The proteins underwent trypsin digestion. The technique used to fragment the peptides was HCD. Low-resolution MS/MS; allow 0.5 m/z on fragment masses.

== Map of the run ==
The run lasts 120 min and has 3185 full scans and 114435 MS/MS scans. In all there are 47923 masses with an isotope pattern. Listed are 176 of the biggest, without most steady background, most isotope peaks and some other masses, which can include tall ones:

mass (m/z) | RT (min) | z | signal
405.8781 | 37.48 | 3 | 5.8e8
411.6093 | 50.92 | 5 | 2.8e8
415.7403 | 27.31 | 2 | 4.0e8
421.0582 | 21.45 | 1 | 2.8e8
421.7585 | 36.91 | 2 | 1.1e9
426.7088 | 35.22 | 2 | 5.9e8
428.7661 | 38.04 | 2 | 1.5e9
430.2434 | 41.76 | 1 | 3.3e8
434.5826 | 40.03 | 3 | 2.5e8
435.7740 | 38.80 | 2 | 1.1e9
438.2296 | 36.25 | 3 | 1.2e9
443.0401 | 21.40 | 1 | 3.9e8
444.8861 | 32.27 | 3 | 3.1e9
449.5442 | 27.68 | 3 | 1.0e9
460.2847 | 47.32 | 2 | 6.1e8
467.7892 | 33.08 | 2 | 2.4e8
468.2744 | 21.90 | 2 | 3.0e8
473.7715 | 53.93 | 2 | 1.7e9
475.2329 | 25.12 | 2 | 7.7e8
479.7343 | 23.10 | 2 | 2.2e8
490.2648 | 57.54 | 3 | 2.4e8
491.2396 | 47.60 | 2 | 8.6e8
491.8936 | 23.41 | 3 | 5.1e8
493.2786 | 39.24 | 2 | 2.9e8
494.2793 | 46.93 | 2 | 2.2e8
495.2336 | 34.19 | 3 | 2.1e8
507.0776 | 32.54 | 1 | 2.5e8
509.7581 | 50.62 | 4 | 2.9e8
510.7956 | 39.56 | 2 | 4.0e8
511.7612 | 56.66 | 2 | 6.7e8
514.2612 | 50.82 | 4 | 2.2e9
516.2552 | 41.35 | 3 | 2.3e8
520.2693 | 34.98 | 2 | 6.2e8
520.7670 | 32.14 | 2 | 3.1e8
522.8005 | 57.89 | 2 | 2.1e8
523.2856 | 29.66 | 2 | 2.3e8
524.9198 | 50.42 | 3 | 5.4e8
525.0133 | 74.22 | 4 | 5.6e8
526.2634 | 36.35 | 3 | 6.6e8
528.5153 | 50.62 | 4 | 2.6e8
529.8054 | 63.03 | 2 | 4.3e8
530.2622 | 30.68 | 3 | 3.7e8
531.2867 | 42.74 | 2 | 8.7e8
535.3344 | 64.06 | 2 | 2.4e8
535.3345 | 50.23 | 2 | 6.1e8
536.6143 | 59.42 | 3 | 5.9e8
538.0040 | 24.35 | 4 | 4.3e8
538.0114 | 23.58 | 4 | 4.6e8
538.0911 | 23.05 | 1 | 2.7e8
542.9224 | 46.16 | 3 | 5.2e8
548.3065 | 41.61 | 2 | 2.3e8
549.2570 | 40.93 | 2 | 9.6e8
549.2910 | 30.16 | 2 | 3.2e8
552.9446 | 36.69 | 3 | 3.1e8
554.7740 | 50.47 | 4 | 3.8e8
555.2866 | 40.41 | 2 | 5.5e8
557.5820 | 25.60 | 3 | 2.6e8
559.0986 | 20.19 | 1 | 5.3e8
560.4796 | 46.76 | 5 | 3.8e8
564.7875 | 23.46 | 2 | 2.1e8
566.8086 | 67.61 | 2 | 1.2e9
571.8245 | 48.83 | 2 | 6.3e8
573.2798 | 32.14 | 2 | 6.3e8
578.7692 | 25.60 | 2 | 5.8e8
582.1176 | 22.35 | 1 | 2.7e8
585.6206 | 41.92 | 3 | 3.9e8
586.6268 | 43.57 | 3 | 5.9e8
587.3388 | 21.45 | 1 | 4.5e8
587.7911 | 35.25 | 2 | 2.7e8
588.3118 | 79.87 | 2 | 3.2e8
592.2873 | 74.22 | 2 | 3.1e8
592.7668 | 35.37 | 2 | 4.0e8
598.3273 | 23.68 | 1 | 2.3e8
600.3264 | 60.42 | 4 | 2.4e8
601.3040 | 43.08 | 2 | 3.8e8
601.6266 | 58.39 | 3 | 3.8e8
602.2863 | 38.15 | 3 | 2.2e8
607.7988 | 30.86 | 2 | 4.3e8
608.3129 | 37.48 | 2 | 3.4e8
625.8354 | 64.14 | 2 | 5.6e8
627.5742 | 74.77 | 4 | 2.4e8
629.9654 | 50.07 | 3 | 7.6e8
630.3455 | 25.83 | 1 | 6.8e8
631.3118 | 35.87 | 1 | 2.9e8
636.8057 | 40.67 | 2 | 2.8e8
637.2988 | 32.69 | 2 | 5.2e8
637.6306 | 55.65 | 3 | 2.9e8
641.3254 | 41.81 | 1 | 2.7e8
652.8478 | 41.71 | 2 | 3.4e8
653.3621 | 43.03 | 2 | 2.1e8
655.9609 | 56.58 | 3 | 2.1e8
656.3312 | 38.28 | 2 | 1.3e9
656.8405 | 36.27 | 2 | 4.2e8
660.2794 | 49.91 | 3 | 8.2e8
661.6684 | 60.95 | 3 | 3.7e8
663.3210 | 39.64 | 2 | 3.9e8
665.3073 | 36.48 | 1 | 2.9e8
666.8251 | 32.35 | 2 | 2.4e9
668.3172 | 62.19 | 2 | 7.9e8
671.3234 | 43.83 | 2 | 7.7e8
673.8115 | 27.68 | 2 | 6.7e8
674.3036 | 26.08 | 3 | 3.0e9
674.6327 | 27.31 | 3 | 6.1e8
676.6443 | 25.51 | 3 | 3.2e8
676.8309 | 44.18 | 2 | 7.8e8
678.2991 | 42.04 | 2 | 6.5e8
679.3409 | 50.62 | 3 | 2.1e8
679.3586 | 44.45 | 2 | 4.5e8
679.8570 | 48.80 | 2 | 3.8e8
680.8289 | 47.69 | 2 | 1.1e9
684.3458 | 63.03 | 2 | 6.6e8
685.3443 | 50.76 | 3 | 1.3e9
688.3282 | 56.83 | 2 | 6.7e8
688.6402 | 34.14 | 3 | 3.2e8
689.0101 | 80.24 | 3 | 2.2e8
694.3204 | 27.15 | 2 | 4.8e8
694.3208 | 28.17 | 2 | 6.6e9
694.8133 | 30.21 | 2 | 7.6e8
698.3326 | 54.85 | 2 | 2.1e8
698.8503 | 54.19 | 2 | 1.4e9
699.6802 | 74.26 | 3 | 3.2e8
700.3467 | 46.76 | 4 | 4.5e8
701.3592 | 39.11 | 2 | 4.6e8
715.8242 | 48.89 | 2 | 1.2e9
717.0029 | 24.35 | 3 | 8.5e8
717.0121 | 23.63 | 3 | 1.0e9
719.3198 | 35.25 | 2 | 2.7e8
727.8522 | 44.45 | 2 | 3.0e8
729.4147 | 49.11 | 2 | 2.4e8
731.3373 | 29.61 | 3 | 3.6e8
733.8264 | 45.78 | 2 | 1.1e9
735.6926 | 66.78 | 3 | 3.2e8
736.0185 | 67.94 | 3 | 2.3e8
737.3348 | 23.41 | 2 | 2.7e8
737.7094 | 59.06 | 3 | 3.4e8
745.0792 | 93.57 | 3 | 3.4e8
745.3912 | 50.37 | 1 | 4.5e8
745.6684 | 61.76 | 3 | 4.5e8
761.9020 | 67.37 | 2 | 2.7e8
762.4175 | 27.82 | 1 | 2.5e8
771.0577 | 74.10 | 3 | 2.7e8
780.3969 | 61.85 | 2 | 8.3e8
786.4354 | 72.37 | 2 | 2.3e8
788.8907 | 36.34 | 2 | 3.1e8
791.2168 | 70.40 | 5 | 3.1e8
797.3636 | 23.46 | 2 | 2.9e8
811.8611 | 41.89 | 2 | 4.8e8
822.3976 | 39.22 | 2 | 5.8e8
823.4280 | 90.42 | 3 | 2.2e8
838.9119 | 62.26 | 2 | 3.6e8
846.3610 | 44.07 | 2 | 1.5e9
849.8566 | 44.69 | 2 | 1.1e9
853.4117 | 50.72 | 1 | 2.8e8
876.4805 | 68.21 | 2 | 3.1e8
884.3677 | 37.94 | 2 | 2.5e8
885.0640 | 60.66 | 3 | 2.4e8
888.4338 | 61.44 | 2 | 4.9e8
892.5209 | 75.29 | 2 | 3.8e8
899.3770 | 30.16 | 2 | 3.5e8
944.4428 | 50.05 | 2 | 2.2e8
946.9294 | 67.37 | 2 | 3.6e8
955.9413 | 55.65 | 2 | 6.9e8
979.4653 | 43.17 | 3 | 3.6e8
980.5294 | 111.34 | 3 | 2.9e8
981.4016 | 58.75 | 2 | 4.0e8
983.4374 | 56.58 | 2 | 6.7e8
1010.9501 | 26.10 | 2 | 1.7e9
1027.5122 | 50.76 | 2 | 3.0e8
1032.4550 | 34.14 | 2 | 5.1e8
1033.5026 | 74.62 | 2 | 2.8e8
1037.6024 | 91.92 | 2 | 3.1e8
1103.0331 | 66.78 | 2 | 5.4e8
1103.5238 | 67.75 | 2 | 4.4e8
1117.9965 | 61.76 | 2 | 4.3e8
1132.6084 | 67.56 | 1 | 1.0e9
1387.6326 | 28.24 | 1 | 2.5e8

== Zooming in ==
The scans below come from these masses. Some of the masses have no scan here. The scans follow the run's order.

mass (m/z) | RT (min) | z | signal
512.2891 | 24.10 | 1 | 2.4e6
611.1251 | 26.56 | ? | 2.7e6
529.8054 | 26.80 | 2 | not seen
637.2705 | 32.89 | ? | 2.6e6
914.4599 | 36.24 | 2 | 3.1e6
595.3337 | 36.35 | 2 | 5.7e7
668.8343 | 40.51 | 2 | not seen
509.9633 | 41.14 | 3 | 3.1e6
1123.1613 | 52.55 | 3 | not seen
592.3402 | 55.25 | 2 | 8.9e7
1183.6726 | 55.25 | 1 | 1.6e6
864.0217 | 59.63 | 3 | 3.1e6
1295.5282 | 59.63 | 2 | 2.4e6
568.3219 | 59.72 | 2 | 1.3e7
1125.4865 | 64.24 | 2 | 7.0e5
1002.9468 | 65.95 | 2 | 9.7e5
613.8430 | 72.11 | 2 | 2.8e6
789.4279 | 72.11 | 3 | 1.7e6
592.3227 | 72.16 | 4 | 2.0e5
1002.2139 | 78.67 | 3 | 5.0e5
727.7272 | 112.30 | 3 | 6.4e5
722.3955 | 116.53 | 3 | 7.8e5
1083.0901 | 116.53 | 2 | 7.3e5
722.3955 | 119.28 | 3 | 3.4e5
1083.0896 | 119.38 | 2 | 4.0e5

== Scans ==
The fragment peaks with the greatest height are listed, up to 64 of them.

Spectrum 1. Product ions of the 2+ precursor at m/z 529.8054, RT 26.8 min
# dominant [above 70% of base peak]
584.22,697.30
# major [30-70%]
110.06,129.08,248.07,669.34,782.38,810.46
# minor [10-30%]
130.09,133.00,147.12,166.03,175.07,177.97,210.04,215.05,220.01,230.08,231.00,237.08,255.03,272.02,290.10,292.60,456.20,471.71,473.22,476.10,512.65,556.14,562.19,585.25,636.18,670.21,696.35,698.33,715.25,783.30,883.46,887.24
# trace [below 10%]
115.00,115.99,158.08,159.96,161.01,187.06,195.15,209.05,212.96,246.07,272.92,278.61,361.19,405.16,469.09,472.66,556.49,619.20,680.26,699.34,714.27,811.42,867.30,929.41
Shortlist:
  DRSPQILTK at M+1	high
Fragment annotation: 147.12 (y1 +K) | 248.07 (y2 +T) | 361.19 (y3 +L) | 471.71 (y8^2) | 272.02 (b2 +DR) | 456.20 (b4 +SP) | 584.22 (b5 +Q) | 697.30 (b6 +I) | 810.46 (b7 +L) | 129.08 (y1-H2O) | 230.08 (y2-H2O) | 255.03 (b2-NH3) | 680.26 (b6-NH3) | 883.46 (a8) | 292.60 (b5^2 or y5-H2O^2) | 585.25 (b5+i) | 698.33 (b6+i) | 811.42 (b7+i)

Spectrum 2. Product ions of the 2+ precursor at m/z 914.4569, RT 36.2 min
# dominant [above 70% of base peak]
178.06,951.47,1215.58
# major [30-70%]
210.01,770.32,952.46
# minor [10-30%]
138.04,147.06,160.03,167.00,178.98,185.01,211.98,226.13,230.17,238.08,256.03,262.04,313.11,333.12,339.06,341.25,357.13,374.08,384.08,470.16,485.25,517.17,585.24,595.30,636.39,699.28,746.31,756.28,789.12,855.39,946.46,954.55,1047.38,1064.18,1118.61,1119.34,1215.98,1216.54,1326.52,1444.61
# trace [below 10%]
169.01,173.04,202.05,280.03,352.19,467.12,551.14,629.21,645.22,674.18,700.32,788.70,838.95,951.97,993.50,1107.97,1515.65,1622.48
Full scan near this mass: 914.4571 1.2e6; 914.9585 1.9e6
Shortlist:
  GAPSATQPATAETQAIADK	high
Fragment annotation: 147.06 (y1 +K) | 262.04 (y2 +D) | 333.12 (y3 +A) | 517.17 (y5 +AI) | 645.22 (y6 +Q) | 746.31 (y7 +T) | 946.46 (y9 +AE) | 1047.38 (y10 +T) | 1118.61 (y11 +A) | 1215.58 (y12 +P) | 1444.61 (y14 +TQ) | 1515.65 (y15 +A) | 226.13 (b3 +GAP) | 313.11 (b4 +S) | 384.08 (b5 +A) | 485.25 (b6 +T) | 467.12 (b6-H2O) | 595.30 (b7-H2O) | 585.24 (a7)

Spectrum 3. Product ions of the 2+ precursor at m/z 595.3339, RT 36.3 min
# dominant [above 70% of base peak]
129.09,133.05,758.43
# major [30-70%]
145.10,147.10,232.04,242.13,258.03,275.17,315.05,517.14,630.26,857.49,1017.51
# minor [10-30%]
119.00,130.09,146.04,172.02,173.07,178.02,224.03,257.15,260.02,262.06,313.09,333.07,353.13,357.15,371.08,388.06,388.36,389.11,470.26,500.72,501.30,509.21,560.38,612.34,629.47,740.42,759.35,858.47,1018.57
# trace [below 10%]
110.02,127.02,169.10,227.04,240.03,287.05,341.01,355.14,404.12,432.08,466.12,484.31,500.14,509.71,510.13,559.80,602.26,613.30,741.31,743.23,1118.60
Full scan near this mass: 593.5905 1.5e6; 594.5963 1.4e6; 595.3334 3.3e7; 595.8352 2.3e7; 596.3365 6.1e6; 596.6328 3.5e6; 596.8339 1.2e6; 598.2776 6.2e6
Shortlist:
  ATC[Carbamidomethyl]VEQILKK	high
Fragment annotation: 147.10 (y1 +K) | 275.17 (y2 +K) | 388.36 (y3 +L) | 501.30 (y4 +I) | 629.47 (y5 +Q) | 758.43 (y6 +E) | 857.49 (y7 +V) | 1017.51 (y8 +C[Carbamidomethyl]) | 509.21 (y8^2) | 1118.60 (y9 +T) | 559.80 (y9^2) | 173.07 (b2 +AT) | 333.07 (b3 +C[Carbamidomethyl]) | 432.08 (b4 +V) | 129.09 (y1-H2O) | 257.15 (y2-H2O) | 484.31 (y4-NH3) | 612.34 (y5-NH3) | 740.42 (y6-H2O) | 315.05 (b3-H2O) | 145.10 (a2) | 404.12 (a4) | 613.30 (y5-NH3+i) | 741.31 (y6-H2O+i) | 759.35 (y6+i) | 858.47 (y7+i) | 1018.57 (y8+i)

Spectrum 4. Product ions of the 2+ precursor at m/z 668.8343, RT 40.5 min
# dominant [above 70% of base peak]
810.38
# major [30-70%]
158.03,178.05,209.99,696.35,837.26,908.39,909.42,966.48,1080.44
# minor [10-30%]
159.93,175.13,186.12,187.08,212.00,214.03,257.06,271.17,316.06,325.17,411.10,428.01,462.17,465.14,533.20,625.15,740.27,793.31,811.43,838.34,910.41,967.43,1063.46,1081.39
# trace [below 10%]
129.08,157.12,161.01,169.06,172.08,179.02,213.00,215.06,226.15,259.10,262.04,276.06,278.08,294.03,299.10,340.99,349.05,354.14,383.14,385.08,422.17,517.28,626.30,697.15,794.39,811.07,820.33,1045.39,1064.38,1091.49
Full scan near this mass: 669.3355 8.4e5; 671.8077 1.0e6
Shortlist:
  [Carbamyl]-NVNGVNYASVTR	medium
Fragment annotation: 175.13 (y1 +R) | 276.06 (y2 +T) | 462.17 (y4 +SV) | 533.20 (y5 +A) | 696.35 (y6 +Y) | 810.38 (y7 +N) | 909.42 (y8 +V) | 966.48 (y9 +G) | 1080.44 (y10 +N) | 158.03 (b1 +[Carbamyl]-N) | 257.06 (b2 +V) | 428.01 (b4 +NG) | 157.12 (y1-H2O) | 259.10 (y2-NH3) | 793.31 (y7-NH3) | 1063.46 (y10-NH3) | 354.14 (b3-NH3) | 411.10 (b4-NH3) | 697.15 (y6+i) | 794.39 (y7-NH3+i) | 910.41 (y8+i) | 967.43 (y9+i) | 1064.38 (y10-NH3+i) | 1081.39 (y10+i)

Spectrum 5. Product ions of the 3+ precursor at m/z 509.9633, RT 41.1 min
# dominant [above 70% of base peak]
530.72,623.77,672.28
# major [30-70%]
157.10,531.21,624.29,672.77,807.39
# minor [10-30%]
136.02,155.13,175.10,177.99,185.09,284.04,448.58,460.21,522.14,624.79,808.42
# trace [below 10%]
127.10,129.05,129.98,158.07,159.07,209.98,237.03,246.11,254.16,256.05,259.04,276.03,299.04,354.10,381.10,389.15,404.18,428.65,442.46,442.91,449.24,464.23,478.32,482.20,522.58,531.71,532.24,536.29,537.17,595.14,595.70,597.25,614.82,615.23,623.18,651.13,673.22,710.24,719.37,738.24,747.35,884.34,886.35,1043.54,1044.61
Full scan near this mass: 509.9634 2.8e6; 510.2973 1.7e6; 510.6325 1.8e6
Shortlist:
  ALPGEPRPLHALTR	high
Fragment annotation: 175.10 (y1 +R) | 276.03 (y2 +T) | 389.15 (y3 +L) | 460.21 (y4 +A) | 597.25 (y5 +H) | 710.24 (y6 +L) | 807.39 (y7 +P) | 404.18 (y7^2) | 482.20 (y8^2 +R) | 530.72 (y9^2 +P) | 623.77 (y11^2 +GE) | 672.28 (y12^2 +P) | 448.58 (y12^3) | 185.09 (b2 +AL) | 254.16 (a3) | 157.10 (a2 or y1-H2O) | 522.14 (y9-H2O^2 or y9-NH3^2) | 808.42 (y7+i)

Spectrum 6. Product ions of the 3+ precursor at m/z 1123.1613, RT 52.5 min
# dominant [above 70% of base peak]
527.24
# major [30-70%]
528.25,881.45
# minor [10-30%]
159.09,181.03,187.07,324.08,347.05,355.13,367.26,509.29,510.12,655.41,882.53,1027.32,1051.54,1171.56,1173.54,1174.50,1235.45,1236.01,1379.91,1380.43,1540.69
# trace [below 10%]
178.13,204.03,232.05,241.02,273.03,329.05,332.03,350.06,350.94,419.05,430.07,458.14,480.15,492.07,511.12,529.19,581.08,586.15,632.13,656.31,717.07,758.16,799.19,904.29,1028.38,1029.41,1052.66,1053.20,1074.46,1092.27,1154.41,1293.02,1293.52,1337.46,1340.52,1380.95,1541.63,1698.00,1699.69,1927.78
Shortlist:
  SVYC[Carbamidomethyl]VSSDGASAQEAAEDAEC[Carbamidomethyl]EGLPEKPPGTR	high
Fragment annotation: 430.07 (y4) | 527.24 (y5 +P) | 655.41 (y6 +K) | 881.45 (y8 +PE) | 1051.54 (y10 +GL) | 1340.52 (y12 +C[Carbamidomethyl]E) | 1540.69 (y14 +AE) | 1171.56 (y22^2) | 1236.01 (y24^2 +GA) | 1293.52 (y25^2 +D) | 1380.43 (y27^2 +SS) | 187.07 (b2 +SV) | 350.06 (b3 +Y) | 510.12 (b4 +C[Carbamidomethyl]) | 509.29 (y5-H2O) | 332.03 (b3-H2O) | 492.07 (b4-H2O) | 159.09 (a2) | 511.12 (b4+i) | 528.25 (y5+i) | 656.31 (y6+i) | 882.53 (y8+i) | 1052.66 (y10+i) | 1541.63 (y14+i)

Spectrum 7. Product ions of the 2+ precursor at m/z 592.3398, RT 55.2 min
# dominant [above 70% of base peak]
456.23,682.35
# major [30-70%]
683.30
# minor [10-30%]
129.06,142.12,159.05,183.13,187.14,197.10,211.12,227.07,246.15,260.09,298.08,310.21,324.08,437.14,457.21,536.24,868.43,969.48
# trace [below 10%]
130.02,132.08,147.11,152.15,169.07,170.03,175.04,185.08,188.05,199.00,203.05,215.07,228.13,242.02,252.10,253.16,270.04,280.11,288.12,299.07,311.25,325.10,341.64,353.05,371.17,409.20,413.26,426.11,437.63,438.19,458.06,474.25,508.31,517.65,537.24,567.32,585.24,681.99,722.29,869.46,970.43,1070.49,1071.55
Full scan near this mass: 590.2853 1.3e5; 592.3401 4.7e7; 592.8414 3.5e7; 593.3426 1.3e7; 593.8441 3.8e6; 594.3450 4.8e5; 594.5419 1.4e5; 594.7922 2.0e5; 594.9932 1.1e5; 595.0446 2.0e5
Shortlist:
  ITTWPEPIVK	high
Fragment annotation: 147.11 (y1 +K) | 246.15 (y2 +V) | 456.23 (y4 +PI) | 585.24 (y5 +E) | 682.35 (y6 +P) | 341.64 (y6^2) | 868.43 (y7 +W) | 969.48 (y8 +T) | 1070.49 (y9 +T) | 536.24 (y9^2) | 215.07 (b2 +IT) | 129.06 (y1-H2O) | 567.32 (y5-H2O) | 197.10 (b2-H2O) | 298.08 (b3-H2O) | 187.14 (a2) | 288.12 (a3) | 474.25 (a4) | 159.05 (immonium W) | 457.21 (y4+i) | 683.30 (y6+i) | 869.46 (y7+i) | 970.43 (y8+i) | 1071.55 (y9+i)

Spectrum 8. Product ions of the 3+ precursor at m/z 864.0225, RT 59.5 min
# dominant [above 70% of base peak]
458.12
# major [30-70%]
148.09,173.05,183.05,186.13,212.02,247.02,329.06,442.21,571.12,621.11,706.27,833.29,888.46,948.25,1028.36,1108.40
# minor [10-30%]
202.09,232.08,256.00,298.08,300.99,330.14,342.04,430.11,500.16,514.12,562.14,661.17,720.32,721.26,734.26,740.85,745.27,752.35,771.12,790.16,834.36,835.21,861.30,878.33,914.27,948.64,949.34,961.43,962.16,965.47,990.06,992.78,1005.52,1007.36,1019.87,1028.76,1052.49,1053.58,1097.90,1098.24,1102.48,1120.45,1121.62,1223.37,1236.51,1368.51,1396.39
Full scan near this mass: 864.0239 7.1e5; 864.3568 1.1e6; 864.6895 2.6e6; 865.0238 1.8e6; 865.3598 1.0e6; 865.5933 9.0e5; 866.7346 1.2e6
Shortlist:
  [Carbamyl]-LPGMEYVDGDFQC[Carbamidomethyl]HTFDSSNVE	low
Fragment annotation: 148.09 (y1 +E) | 247.02 (y2 +V) | 442.21 (b4) | 571.12 (b5 +E) | 734.26 (b6 +Y) | 833.29 (b7 +V) | 948.25 (b8 +D) | 1005.52 (b9 +G) | 1120.45 (b10 +D) | 1028.36 (b17^2) | 430.11 (y4-H2O) | 1102.48 (b10-H2O) | 888.46 (b15-H2O^2) | 834.36 (b7+i)

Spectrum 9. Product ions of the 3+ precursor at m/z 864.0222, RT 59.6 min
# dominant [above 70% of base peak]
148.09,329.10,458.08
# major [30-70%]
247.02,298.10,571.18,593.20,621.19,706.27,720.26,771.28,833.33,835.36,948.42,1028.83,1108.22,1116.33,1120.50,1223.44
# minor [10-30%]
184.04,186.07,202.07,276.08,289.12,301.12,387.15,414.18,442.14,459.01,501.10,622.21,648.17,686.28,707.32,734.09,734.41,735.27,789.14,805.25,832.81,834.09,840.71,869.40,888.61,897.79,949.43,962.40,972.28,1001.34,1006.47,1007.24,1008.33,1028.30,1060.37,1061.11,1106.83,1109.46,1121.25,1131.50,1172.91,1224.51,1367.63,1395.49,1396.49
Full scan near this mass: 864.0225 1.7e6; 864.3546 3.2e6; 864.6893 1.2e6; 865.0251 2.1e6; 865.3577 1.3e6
Shortlist:
  [Carbamyl]-LPGMEYVDGDFQC[Carbamidomethyl]HTFDSSNVE	fairly high
Fragment annotation: 148.09 (y1 +E) | 247.02 (y2 +V) | 442.14 (b4) | 571.18 (b5 +E) | 734.41 (b6 +Y) | 833.33 (b7 +V) | 948.42 (b8 +D) | 1120.50 (b10 +GD) | 1395.49 (b12 +FQ) | 897.79 (b15^2 +C[Carbamidomethyl]HT) | 1028.83 (b17^2 +FD) | 1172.91 (b20^2 +SSN) | 1131.50 (y19-H2O^2) | 888.61 (b15-H2O^2) | 414.18 (a4) | 949.43 (b8+i) | 1396.49 (b12+i)

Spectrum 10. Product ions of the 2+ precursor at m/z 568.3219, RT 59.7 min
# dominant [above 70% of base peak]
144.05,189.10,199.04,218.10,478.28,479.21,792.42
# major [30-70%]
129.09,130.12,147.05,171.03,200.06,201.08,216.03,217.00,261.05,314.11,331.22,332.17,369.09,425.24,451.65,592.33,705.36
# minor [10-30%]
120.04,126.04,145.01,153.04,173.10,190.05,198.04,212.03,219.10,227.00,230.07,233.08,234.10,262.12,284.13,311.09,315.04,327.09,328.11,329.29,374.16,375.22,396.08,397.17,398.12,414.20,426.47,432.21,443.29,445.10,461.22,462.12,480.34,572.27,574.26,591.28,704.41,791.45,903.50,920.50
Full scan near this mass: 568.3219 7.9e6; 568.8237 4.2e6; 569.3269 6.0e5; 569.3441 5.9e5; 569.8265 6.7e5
Shortlist:
  DTQSIIFLAK	high
Fragment annotation: 147.05 (y1 +K) | 218.10 (y2 +A) | 331.22 (y3 +L) | 478.28 (y4 +F) | 591.28 (y5 +I) | 704.41 (y6 +I) | 791.45 (y7 +S) | 432.21 (b4) | 129.09 (y1-H2O) | 461.22 (y4-NH3) | 199.04 (b2-H2O) | 327.09 (b3-H2O) | 414.20 (b4-H2O) | 189.10 (a2) | 120.04 (immonium F)

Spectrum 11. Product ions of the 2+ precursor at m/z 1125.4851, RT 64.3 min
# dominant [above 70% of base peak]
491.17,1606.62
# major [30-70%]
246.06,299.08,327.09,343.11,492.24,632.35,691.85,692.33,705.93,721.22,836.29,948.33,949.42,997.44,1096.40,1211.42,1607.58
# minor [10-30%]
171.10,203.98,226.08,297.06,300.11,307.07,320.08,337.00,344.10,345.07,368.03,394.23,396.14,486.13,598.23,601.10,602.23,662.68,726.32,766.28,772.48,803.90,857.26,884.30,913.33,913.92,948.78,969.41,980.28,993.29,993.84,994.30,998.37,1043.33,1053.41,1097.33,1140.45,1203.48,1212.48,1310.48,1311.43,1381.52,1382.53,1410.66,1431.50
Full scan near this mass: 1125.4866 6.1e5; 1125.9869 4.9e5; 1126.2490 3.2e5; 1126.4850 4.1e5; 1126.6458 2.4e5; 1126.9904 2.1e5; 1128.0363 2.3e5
Shortlist:
  YYSTEPQAVDFLDC[Carbamidomethyl]AEDAR	high
Fragment annotation: 246.06 (y2 +AR) | 721.22 (y6) | 836.29 (y7 +D) | 1096.40 (y9 +FL) | 1211.42 (y10 +D) | 1310.48 (y11 +V) | 1381.52 (y12 +A) | 1606.62 (y14 +PQ) | 803.90 (y14^2) | 327.09 (b2 +YY) | 343.11 (y3-H2O) | 396.14 (b3-H2O) | 299.08 (a2) | 1097.33 (y9+i) | 1212.48 (y10+i) | 1311.43 (y11+i) | 1382.53 (y12+i) | 1607.58 (y14+i)

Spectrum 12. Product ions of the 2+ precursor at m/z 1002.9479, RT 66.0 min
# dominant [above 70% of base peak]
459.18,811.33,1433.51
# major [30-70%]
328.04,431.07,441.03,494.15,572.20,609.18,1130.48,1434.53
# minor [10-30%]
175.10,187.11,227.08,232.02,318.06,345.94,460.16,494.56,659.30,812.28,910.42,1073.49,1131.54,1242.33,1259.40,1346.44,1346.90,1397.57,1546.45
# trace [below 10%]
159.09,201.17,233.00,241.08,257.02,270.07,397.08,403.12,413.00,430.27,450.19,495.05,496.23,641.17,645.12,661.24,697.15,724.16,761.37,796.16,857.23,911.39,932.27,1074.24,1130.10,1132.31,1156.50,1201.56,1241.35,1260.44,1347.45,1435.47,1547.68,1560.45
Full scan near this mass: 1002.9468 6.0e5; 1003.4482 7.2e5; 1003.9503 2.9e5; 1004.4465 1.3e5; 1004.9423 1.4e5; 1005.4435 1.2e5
Shortlist:
  C[Pyro-carbamidomethyl]TTLISSEGYVSDDYVGR	medium
Fragment annotation: 175.10 (y1 +R) | 232.02 (y2 +G) | 494.15 (y4 +YV) | 609.18 (y5 +D) | 724.16 (y6 +D) | 811.33 (y7 +S) | 910.42 (y8 +V) | 1073.49 (y9 +Y) | 1130.48 (y10 +G) | 1259.40 (y11 +E) | 1346.44 (y12 +S) | 1433.51 (y13 +S) | 1546.45 (y14 +I) | 345.94 (b3 +C[Pyro-carbamidomethyl]TT) | 459.18 (b4 +L) | 572.20 (b5 +I) | 659.30 (b6 +S) | 932.27 (b9 +SEG) | 1241.35 (y11-H2O) | 1242.33 (y11-NH3) | 227.08 (b2-H2O) | 328.04 (b3-H2O) | 441.03 (b4-H2O) | 641.17 (b6-H2O) | 857.23 (b8-H2O) | 318.06 (a3) | 431.07 (a4) | 460.16 (b4+i) | 812.28 (y7+i) | 911.39 (y8+i) | 1131.54 (y10+i) | 1260.44 (y11+i) | 1434.53 (y13+i)

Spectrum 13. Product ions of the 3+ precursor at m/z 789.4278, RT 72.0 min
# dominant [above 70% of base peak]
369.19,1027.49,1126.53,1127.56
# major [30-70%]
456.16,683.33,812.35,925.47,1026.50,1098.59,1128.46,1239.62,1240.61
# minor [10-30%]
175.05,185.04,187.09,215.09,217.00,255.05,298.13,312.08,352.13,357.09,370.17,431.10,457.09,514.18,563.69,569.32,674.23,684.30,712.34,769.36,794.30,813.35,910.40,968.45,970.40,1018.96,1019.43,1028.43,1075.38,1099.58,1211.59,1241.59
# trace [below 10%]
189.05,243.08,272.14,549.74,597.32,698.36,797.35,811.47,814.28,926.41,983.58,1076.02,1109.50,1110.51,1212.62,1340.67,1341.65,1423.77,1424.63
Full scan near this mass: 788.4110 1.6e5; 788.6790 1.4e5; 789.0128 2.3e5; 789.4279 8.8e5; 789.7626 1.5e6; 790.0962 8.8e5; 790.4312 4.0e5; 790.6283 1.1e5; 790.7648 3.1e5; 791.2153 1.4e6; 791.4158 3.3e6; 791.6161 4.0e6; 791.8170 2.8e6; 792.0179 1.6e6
Shortlist:
  DTLTSRPAQGVITTLENISPPR	high
Fragment annotation: 175.05 (y1 +R) | 272.14 (y2 +P) | 369.19 (y3 +P) | 185.04 (y3^2) | 456.16 (y4 +S) | 569.32 (y5 +I) | 683.33 (y6 +N) | 812.35 (y7 +E) | 925.47 (y8 +L) | 1026.50 (y9 +T) | 1127.56 (y10 +T) | 1240.61 (y11 +I) | 968.45 (y18^2) | 1018.96 (y19^2 +T) | 1076.02 (y20^2 +L) | 217.00 (b2 +DT) | 431.10 (b4 +LT) | 674.23 (b6 +SR) | 970.40 (b9 +PAQ) | 1027.49 (b10 +G) | 514.18 (b10^2) | 563.69 (b11^2 +V) | 1239.62 (b12 +I) | 1340.67 (b13 +T) | 255.05 (y2-NH3) | 352.13 (y3-NH3) | 794.30 (y7-H2O) | 1110.51 (y10-NH3) | 312.08 (b3-H2O) | 1423.77 (b14-H2O) | 712.34 (b14-H2O^2) | 189.05 (a2) | 769.36 (b15-NH3^2 or b15-H2O^2) | 1109.50 (y10-H2O or b11-NH3) | 1126.53 (b11 or y21^2) | 370.17 (y3+i) | 457.09 (y4+i) | 684.30 (y6+i) | 813.35 (y7+i) | 926.41 (y8+i) | 1028.43 (b10+i) | 1128.46 (y10+i) | 1241.59 (y11+i) | 1341.65 (b13+i)

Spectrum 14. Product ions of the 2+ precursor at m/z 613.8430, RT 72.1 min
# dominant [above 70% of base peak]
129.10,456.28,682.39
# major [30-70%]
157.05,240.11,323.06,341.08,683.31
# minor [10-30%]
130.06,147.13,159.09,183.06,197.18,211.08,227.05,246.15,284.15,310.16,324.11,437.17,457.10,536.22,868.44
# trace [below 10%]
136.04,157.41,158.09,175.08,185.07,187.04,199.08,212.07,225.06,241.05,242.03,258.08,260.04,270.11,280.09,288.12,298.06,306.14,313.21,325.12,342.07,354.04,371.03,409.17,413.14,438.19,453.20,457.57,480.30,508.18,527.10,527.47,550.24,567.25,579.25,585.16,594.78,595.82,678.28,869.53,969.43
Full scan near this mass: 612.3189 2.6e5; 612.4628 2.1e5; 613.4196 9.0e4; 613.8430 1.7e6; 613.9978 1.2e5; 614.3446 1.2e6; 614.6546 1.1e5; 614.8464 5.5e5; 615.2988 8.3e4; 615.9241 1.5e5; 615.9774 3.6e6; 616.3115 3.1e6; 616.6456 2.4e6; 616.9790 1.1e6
Relative to scan 7, this peptide measures about 43.01 Da heavier. Shared peaks include scan 7's y1, y2, y4, y6, y7, y8 and y9^2. Moved by the same mass: that scan's b2 to 258.08.
Shortlist:
  [Carbamyl]-ITTWPEPIVK	fairly high
Fragment annotation: 147.13 (y1 +K) | 246.15 (y2 +V) | 456.28 (y4 +PI) | 682.39 (y6 +PE) | 868.44 (y7 +W) | 969.43 (y8 +T) | 536.22 (y9^2 +T) | 157.05 (b1 +[Carbamyl]-I) | 258.08 (b2 +T) | 567.25 (y5-H2O) | 284.15 (y5-H2O^2) | 240.11 (b2-H2O) | 129.10 (a1) | 341.08 (b3-H2O or y3-H2O) | 159.09 (immonium W) | 457.10 (y4+i) | 683.31 (y6+i) | 869.53 (y7+i)

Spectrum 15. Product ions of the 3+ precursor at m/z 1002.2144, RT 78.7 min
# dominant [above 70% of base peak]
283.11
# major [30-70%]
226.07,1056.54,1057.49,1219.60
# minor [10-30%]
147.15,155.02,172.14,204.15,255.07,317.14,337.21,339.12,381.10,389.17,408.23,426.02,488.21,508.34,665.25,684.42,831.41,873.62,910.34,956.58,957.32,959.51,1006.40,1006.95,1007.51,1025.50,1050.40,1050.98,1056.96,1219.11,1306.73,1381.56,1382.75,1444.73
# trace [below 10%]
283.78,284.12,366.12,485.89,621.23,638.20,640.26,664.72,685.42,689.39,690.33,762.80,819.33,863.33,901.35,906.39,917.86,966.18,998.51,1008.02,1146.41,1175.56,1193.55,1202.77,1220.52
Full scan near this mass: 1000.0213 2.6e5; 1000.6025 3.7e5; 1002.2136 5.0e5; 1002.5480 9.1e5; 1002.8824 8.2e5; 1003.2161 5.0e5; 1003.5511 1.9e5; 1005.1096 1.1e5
Shortlist:
  [Carbamyl]-LEPGQPQLSPGISTIHLHPQFPVVIEK	medium
Fragment annotation: 147.15 (y1 +K) | 389.17 (y3 +IE) | 488.21 (y4 +V) | 684.42 (y6 +PV) | 831.41 (y7 +F) | 959.51 (y8 +Q) | 1056.54 (y9 +P) | 1193.55 (y10 +H) | 1306.73 (y11 +L) | 1006.40 (y18^2) | 1219.60 (y22^2) | 665.25 (b6) | 1175.56 (y10-H2O) | 966.18 (b18-H2O^2) | 906.39 (b8 or b17^2) | 685.42 (y6+i)

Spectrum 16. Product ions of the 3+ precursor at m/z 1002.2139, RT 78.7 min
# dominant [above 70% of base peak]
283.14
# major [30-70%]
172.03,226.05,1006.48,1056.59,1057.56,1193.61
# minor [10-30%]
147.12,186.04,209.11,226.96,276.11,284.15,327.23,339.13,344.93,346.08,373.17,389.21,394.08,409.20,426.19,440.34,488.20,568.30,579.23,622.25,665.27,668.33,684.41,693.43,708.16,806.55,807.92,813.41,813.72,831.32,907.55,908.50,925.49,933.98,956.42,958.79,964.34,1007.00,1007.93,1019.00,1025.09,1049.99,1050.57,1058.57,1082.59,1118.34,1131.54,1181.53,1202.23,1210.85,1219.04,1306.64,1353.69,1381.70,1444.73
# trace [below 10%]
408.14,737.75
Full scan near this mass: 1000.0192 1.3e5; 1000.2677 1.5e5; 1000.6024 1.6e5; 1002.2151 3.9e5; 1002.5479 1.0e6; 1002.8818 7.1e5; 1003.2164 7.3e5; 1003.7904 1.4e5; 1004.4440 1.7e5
Shortlist:
  [Carbamyl]-LEPGQPQLSPGISTIHLHPQFPVVIEK	medium
Fragment annotation: 147.12 (y1 +K) | 276.11 (y2 +E) | 389.21 (y3 +I) | 488.20 (y4 +V) | 684.41 (y6 +PV) | 1056.59 (y9 +PQF) | 1193.61 (y10 +H) | 1306.64 (y11 +L) | 1006.48 (y18^2) | 1049.99 (y19^2 +S) | 1219.04 (y22^2 +PQL) | 568.30 (b5) | 665.27 (b6 +P) | 813.41 (y22^3 or y7-H2O) | 1057.56 (y9+i)

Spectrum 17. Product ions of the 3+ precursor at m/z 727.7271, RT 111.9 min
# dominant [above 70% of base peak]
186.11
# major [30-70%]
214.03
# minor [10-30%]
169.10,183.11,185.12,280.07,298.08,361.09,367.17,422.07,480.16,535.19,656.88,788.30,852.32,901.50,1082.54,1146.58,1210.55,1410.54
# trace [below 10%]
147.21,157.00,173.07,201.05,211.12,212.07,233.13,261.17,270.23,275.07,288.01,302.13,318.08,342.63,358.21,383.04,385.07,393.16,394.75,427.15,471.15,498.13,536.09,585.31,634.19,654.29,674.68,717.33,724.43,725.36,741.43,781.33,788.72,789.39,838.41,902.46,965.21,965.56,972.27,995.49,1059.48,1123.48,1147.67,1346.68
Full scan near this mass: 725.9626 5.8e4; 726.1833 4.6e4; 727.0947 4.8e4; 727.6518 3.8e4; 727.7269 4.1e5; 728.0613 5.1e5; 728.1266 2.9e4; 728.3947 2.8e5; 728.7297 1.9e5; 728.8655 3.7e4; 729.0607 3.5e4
Shortlist:
  NVFISPLSISSALAM[Oxidation]VLM[Oxidation]GAK	low
  NVFISPLSLSSALAM[Oxidation]VLM[Oxidation]GAK	low
Fragment annotation, assuming the first: 147.21 (y1 +K) | 275.07 (y3 +GA) | 422.07 (y4 +M[Oxidation]) | 212.07 (y4^2) | 535.19 (y5 +L) | 634.19 (y6 +V) | 781.33 (y7 +M[Oxidation]) | 852.32 (y8 +A) | 965.56 (y9 +L) | 1123.48 (y11 +SA) | 1210.55 (y12 +S) | 1410.54 (y14 +SI) | 214.03 (b2 +NV) | 361.09 (b3 +F) | 201.05 (y2-NH3) | 186.11 (a2)

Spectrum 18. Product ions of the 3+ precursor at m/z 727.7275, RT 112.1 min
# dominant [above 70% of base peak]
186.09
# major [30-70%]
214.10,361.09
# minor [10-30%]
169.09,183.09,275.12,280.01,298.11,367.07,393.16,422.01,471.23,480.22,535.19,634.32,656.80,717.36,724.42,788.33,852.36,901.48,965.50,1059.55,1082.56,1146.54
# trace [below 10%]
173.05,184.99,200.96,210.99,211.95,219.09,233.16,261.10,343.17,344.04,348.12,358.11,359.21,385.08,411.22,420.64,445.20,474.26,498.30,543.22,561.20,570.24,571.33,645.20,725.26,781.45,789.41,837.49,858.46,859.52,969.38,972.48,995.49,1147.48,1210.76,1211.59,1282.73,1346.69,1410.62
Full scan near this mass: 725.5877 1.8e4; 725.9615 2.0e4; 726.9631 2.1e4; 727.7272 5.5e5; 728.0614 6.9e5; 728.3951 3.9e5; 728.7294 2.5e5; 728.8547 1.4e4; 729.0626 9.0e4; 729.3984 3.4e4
Shortlist:
  NVFISPLSISSALAM[Oxidation]VLM[Oxidation]GAK	low
  NVFISPLSLSSALAM[Oxidation]VLM[Oxidation]GAK	low
Fragment annotation, assuming the first: 275.12 (y3 +GAK) | 422.01 (y4 +M[Oxidation]) | 535.19 (y5 +L) | 634.32 (y6 +V) | 781.45 (y7 +M[Oxidation]) | 852.36 (y8 +A) | 965.50 (y9 +L) | 1410.62 (y14) | 214.10 (b2 +NV) | 361.09 (b3 +F) | 474.26 (b4 +I) | 561.20 (b5 +S) | 858.46 (b8 +PLS) | 343.17 (b3-H2O) | 543.22 (b5-H2O) | 186.09 (a2)

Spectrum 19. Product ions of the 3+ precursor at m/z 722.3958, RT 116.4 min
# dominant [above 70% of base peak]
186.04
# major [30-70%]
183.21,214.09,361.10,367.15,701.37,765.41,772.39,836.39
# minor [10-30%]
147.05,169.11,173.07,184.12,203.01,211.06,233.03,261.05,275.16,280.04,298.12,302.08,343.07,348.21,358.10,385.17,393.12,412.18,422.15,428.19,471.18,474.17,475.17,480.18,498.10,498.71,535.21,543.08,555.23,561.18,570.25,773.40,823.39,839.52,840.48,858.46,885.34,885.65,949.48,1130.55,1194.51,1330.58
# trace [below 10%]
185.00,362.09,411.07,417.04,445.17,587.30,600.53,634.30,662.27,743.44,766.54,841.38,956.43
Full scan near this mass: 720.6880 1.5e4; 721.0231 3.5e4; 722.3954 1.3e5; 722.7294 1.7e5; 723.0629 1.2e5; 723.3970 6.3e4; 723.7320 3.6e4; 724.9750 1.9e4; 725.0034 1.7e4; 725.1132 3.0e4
Shortlist:
  NVFISPLSISSALAMVLM[Oxidation]GAK	low
  NVFISPLSLSSALAMVLM[Oxidation]GAK	low
Fragment annotation, assuming the first: 147.05 (y1 +K) | 275.16 (y3 +GA) | 422.15 (y4 +M[Oxidation]) | 535.21 (y5 +L) | 634.30 (y6 +V) | 765.41 (y7 +M) | 836.39 (y8 +A) | 949.48 (y9 +L) | 1194.51 (y12 +SSA) | 214.09 (b2 +NV) | 361.10 (b3 +F) | 474.17 (b4 +I) | 561.18 (b5 +S) | 858.46 (b8 +PLS) | 701.37 (b14^2) | 343.07 (b3-H2O) | 840.48 (b8-H2O) | 186.04 (a2) | 743.44 (a7) | 362.09 (b3+i)

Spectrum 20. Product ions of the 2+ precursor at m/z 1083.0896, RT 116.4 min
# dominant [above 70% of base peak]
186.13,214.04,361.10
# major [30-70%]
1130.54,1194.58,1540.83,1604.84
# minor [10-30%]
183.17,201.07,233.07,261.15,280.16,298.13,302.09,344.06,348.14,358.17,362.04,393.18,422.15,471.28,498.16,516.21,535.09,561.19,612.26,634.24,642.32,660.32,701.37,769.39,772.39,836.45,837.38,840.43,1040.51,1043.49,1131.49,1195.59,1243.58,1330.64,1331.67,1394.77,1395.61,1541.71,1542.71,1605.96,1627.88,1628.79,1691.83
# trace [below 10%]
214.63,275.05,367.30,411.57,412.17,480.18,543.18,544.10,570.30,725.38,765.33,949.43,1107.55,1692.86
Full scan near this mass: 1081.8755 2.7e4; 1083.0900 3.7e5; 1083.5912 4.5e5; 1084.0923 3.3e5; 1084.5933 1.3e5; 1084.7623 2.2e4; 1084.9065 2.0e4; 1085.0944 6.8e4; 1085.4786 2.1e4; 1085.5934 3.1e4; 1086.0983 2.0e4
Shortlist:
  NVFISPLSISSALAMVLM[Oxidation]GAK	low
  NVFISPLSLSSALAMVLM[Oxidation]GAK	low
Fragment annotation, assuming the first: 275.05 (y3 +GAK) | 422.15 (y4 +M[Oxidation]) | 535.09 (y5 +L) | 634.24 (y6 +V) | 765.33 (y7 +M) | 836.45 (y8 +A) | 949.43 (y9 +L) | 1107.55 (y11 +SA) | 1194.58 (y12 +S) | 1394.77 (y14 +SI) | 1604.84 (y16 +PL) | 1691.83 (y17 +S) | 214.04 (b2 +NV) | 361.10 (b3 +F) | 561.19 (b5 +IS) | 201.07 (y2-NH3) | 344.06 (b3-NH3) | 543.18 (b5-H2O) | 840.43 (b8-H2O) | 1040.51 (b10-H2O) | 186.13 (a2) | 362.04 (b3+i) | 1195.59 (y12+i) | 1395.61 (y14+i) | 1605.96 (y16+i) | 1692.86 (y17+i)

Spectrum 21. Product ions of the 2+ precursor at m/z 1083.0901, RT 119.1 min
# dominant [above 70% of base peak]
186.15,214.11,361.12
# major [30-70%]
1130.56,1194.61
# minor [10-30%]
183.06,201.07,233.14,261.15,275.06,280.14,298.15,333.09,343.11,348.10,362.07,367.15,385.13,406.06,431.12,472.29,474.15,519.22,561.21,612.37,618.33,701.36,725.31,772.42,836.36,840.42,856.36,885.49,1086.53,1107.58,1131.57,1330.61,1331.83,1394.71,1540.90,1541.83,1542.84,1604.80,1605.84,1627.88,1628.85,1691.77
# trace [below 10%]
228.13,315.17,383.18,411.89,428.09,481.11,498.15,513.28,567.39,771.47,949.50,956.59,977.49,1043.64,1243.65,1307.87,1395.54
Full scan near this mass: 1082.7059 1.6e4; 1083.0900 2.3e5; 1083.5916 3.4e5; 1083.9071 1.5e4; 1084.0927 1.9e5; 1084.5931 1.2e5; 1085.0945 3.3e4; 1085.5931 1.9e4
Shortlist:
  NVFISPLSISSALAM[Oxidation]VLMGAK	low
  NVFISPLSLSSALAM[Oxidation]VLMGAK	low
Fragment annotation, assuming the first: 275.06 (y3 +GAK) | 406.06 (y4 +M) | 519.22 (y5 +L) | 618.33 (y6 +V) | 836.36 (y8 +AM[Oxidation]) | 949.50 (y9 +L) | 1107.58 (y11 +SA) | 1194.61 (y12 +S) | 1394.71 (y14 +SI) | 1604.80 (y16 +PL) | 1691.77 (y17 +S) | 214.11 (b2 +NV) | 361.12 (b3 +F) | 474.15 (b4 +I) | 561.21 (b5 +S) | 771.47 (b7 +PL) | 201.07 (y2-NH3) | 343.11 (b3-H2O) | 840.42 (b8-H2O) | 186.15 (a2) | 333.09 (a3) | 362.07 (b3+i) | 1395.54 (y14+i) | 1605.84 (y16+i)

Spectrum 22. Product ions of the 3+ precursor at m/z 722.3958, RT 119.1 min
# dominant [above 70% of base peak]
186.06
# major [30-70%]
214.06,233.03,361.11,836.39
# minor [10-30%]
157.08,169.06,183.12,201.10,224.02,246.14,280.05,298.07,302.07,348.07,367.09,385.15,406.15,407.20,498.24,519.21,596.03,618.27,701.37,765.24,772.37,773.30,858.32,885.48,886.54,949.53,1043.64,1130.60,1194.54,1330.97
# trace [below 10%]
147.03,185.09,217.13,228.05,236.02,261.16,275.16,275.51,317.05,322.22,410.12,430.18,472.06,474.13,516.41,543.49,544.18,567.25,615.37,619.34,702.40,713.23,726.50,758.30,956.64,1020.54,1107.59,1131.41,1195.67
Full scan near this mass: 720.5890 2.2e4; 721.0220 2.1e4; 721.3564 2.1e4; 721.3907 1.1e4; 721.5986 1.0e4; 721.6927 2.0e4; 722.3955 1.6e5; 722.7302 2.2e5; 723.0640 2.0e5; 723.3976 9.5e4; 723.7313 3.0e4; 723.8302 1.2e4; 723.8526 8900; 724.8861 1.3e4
Shortlist:
  NVFISPLSISSALAM[Oxidation]VLMGAK	low
  NVFISPLSLSSALAM[Oxidation]VLMGAK	low
Fragment annotation, assuming the first: 147.03 (y1 +K) | 275.16 (y3 +GA) | 406.15 (y4 +M) | 519.21 (y5 +L) | 618.27 (y6 +V) | 765.24 (y7 +M[Oxidation]) | 836.39 (y8 +A) | 949.53 (y9 +L) | 1020.54 (y10 +A) | 1107.59 (y11 +S) | 1194.54 (y12 +S) | 214.06 (b2 +NV) | 361.11 (b3 +F) | 474.13 (b4 +I) | 858.32 (b8) | 701.37 (b14^2) | 201.10 (y2-NH3) | 544.18 (b5-NH3) | 186.06 (a2) | 407.20 (y4+i) | 1195.67 (y12+i)

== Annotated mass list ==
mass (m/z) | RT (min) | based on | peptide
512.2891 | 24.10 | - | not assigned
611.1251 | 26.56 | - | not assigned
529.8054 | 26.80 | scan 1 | DRSPQILTK at M+1
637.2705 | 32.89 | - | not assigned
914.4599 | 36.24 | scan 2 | GAPSATQPATAETQAIADK
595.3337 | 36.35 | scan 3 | ATC[Carbamidomethyl]VEQILKK
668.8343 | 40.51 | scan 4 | [Carbamyl]-NVNGVNYASVTR (uncertain)
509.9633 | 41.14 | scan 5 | ALPGEPRPLHALTR
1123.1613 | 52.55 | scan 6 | SVYC[Carbamidomethyl]VSSDGASAQEAAEDAEC[Carbamidomethyl]EGLPEKPPGTR
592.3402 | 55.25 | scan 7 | ITTWPEPIVK
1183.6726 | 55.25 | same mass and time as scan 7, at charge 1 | ITTWPEPIVK
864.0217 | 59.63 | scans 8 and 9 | [Carbamyl]-LPGMEYVDGDFQC[Carbamidomethyl]HTFDSSNVE
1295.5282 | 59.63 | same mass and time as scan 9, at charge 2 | [Carbamyl]-LPGMEYVDGDFQC[Carbamidomethyl]HTFDSSNVE
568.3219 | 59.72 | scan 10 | DTQSIIFLAK
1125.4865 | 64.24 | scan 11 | YYSTEPQAVDFLDC[Carbamidomethyl]AEDAR
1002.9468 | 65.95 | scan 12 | C[Pyro-carbamidomethyl]TTLISSEGYVSDDYVGR (uncertain)
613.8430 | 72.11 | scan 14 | [Carbamyl]-ITTWPEPIVK
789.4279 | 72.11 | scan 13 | DTLTSRPAQGVITTLENISPPR
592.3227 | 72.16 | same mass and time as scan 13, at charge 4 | DTLTSRPAQGVITTLENISPPR
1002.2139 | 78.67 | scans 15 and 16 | [Carbamyl]-LEPGQPQLSPGISTIHLHPQFPVVIEK (uncertain)
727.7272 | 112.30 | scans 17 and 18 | NVFISPLSISSALAM[Oxidation]VLM[Oxidation]GAK (I or L uncertain)
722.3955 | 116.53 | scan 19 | NVFISPLSISSALAMVLM[Oxidation]GAK (I or L uncertain)
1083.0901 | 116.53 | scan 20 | NVFISPLSISSALAMVLM[Oxidation]GAK (I or L uncertain)
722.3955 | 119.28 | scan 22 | NVFISPLSISSALAM[Oxidation]VLMGAK (I or L uncertain)
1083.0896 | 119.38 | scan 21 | NVFISPLSISSALAM[Oxidation]VLMGAK (I or L uncertain)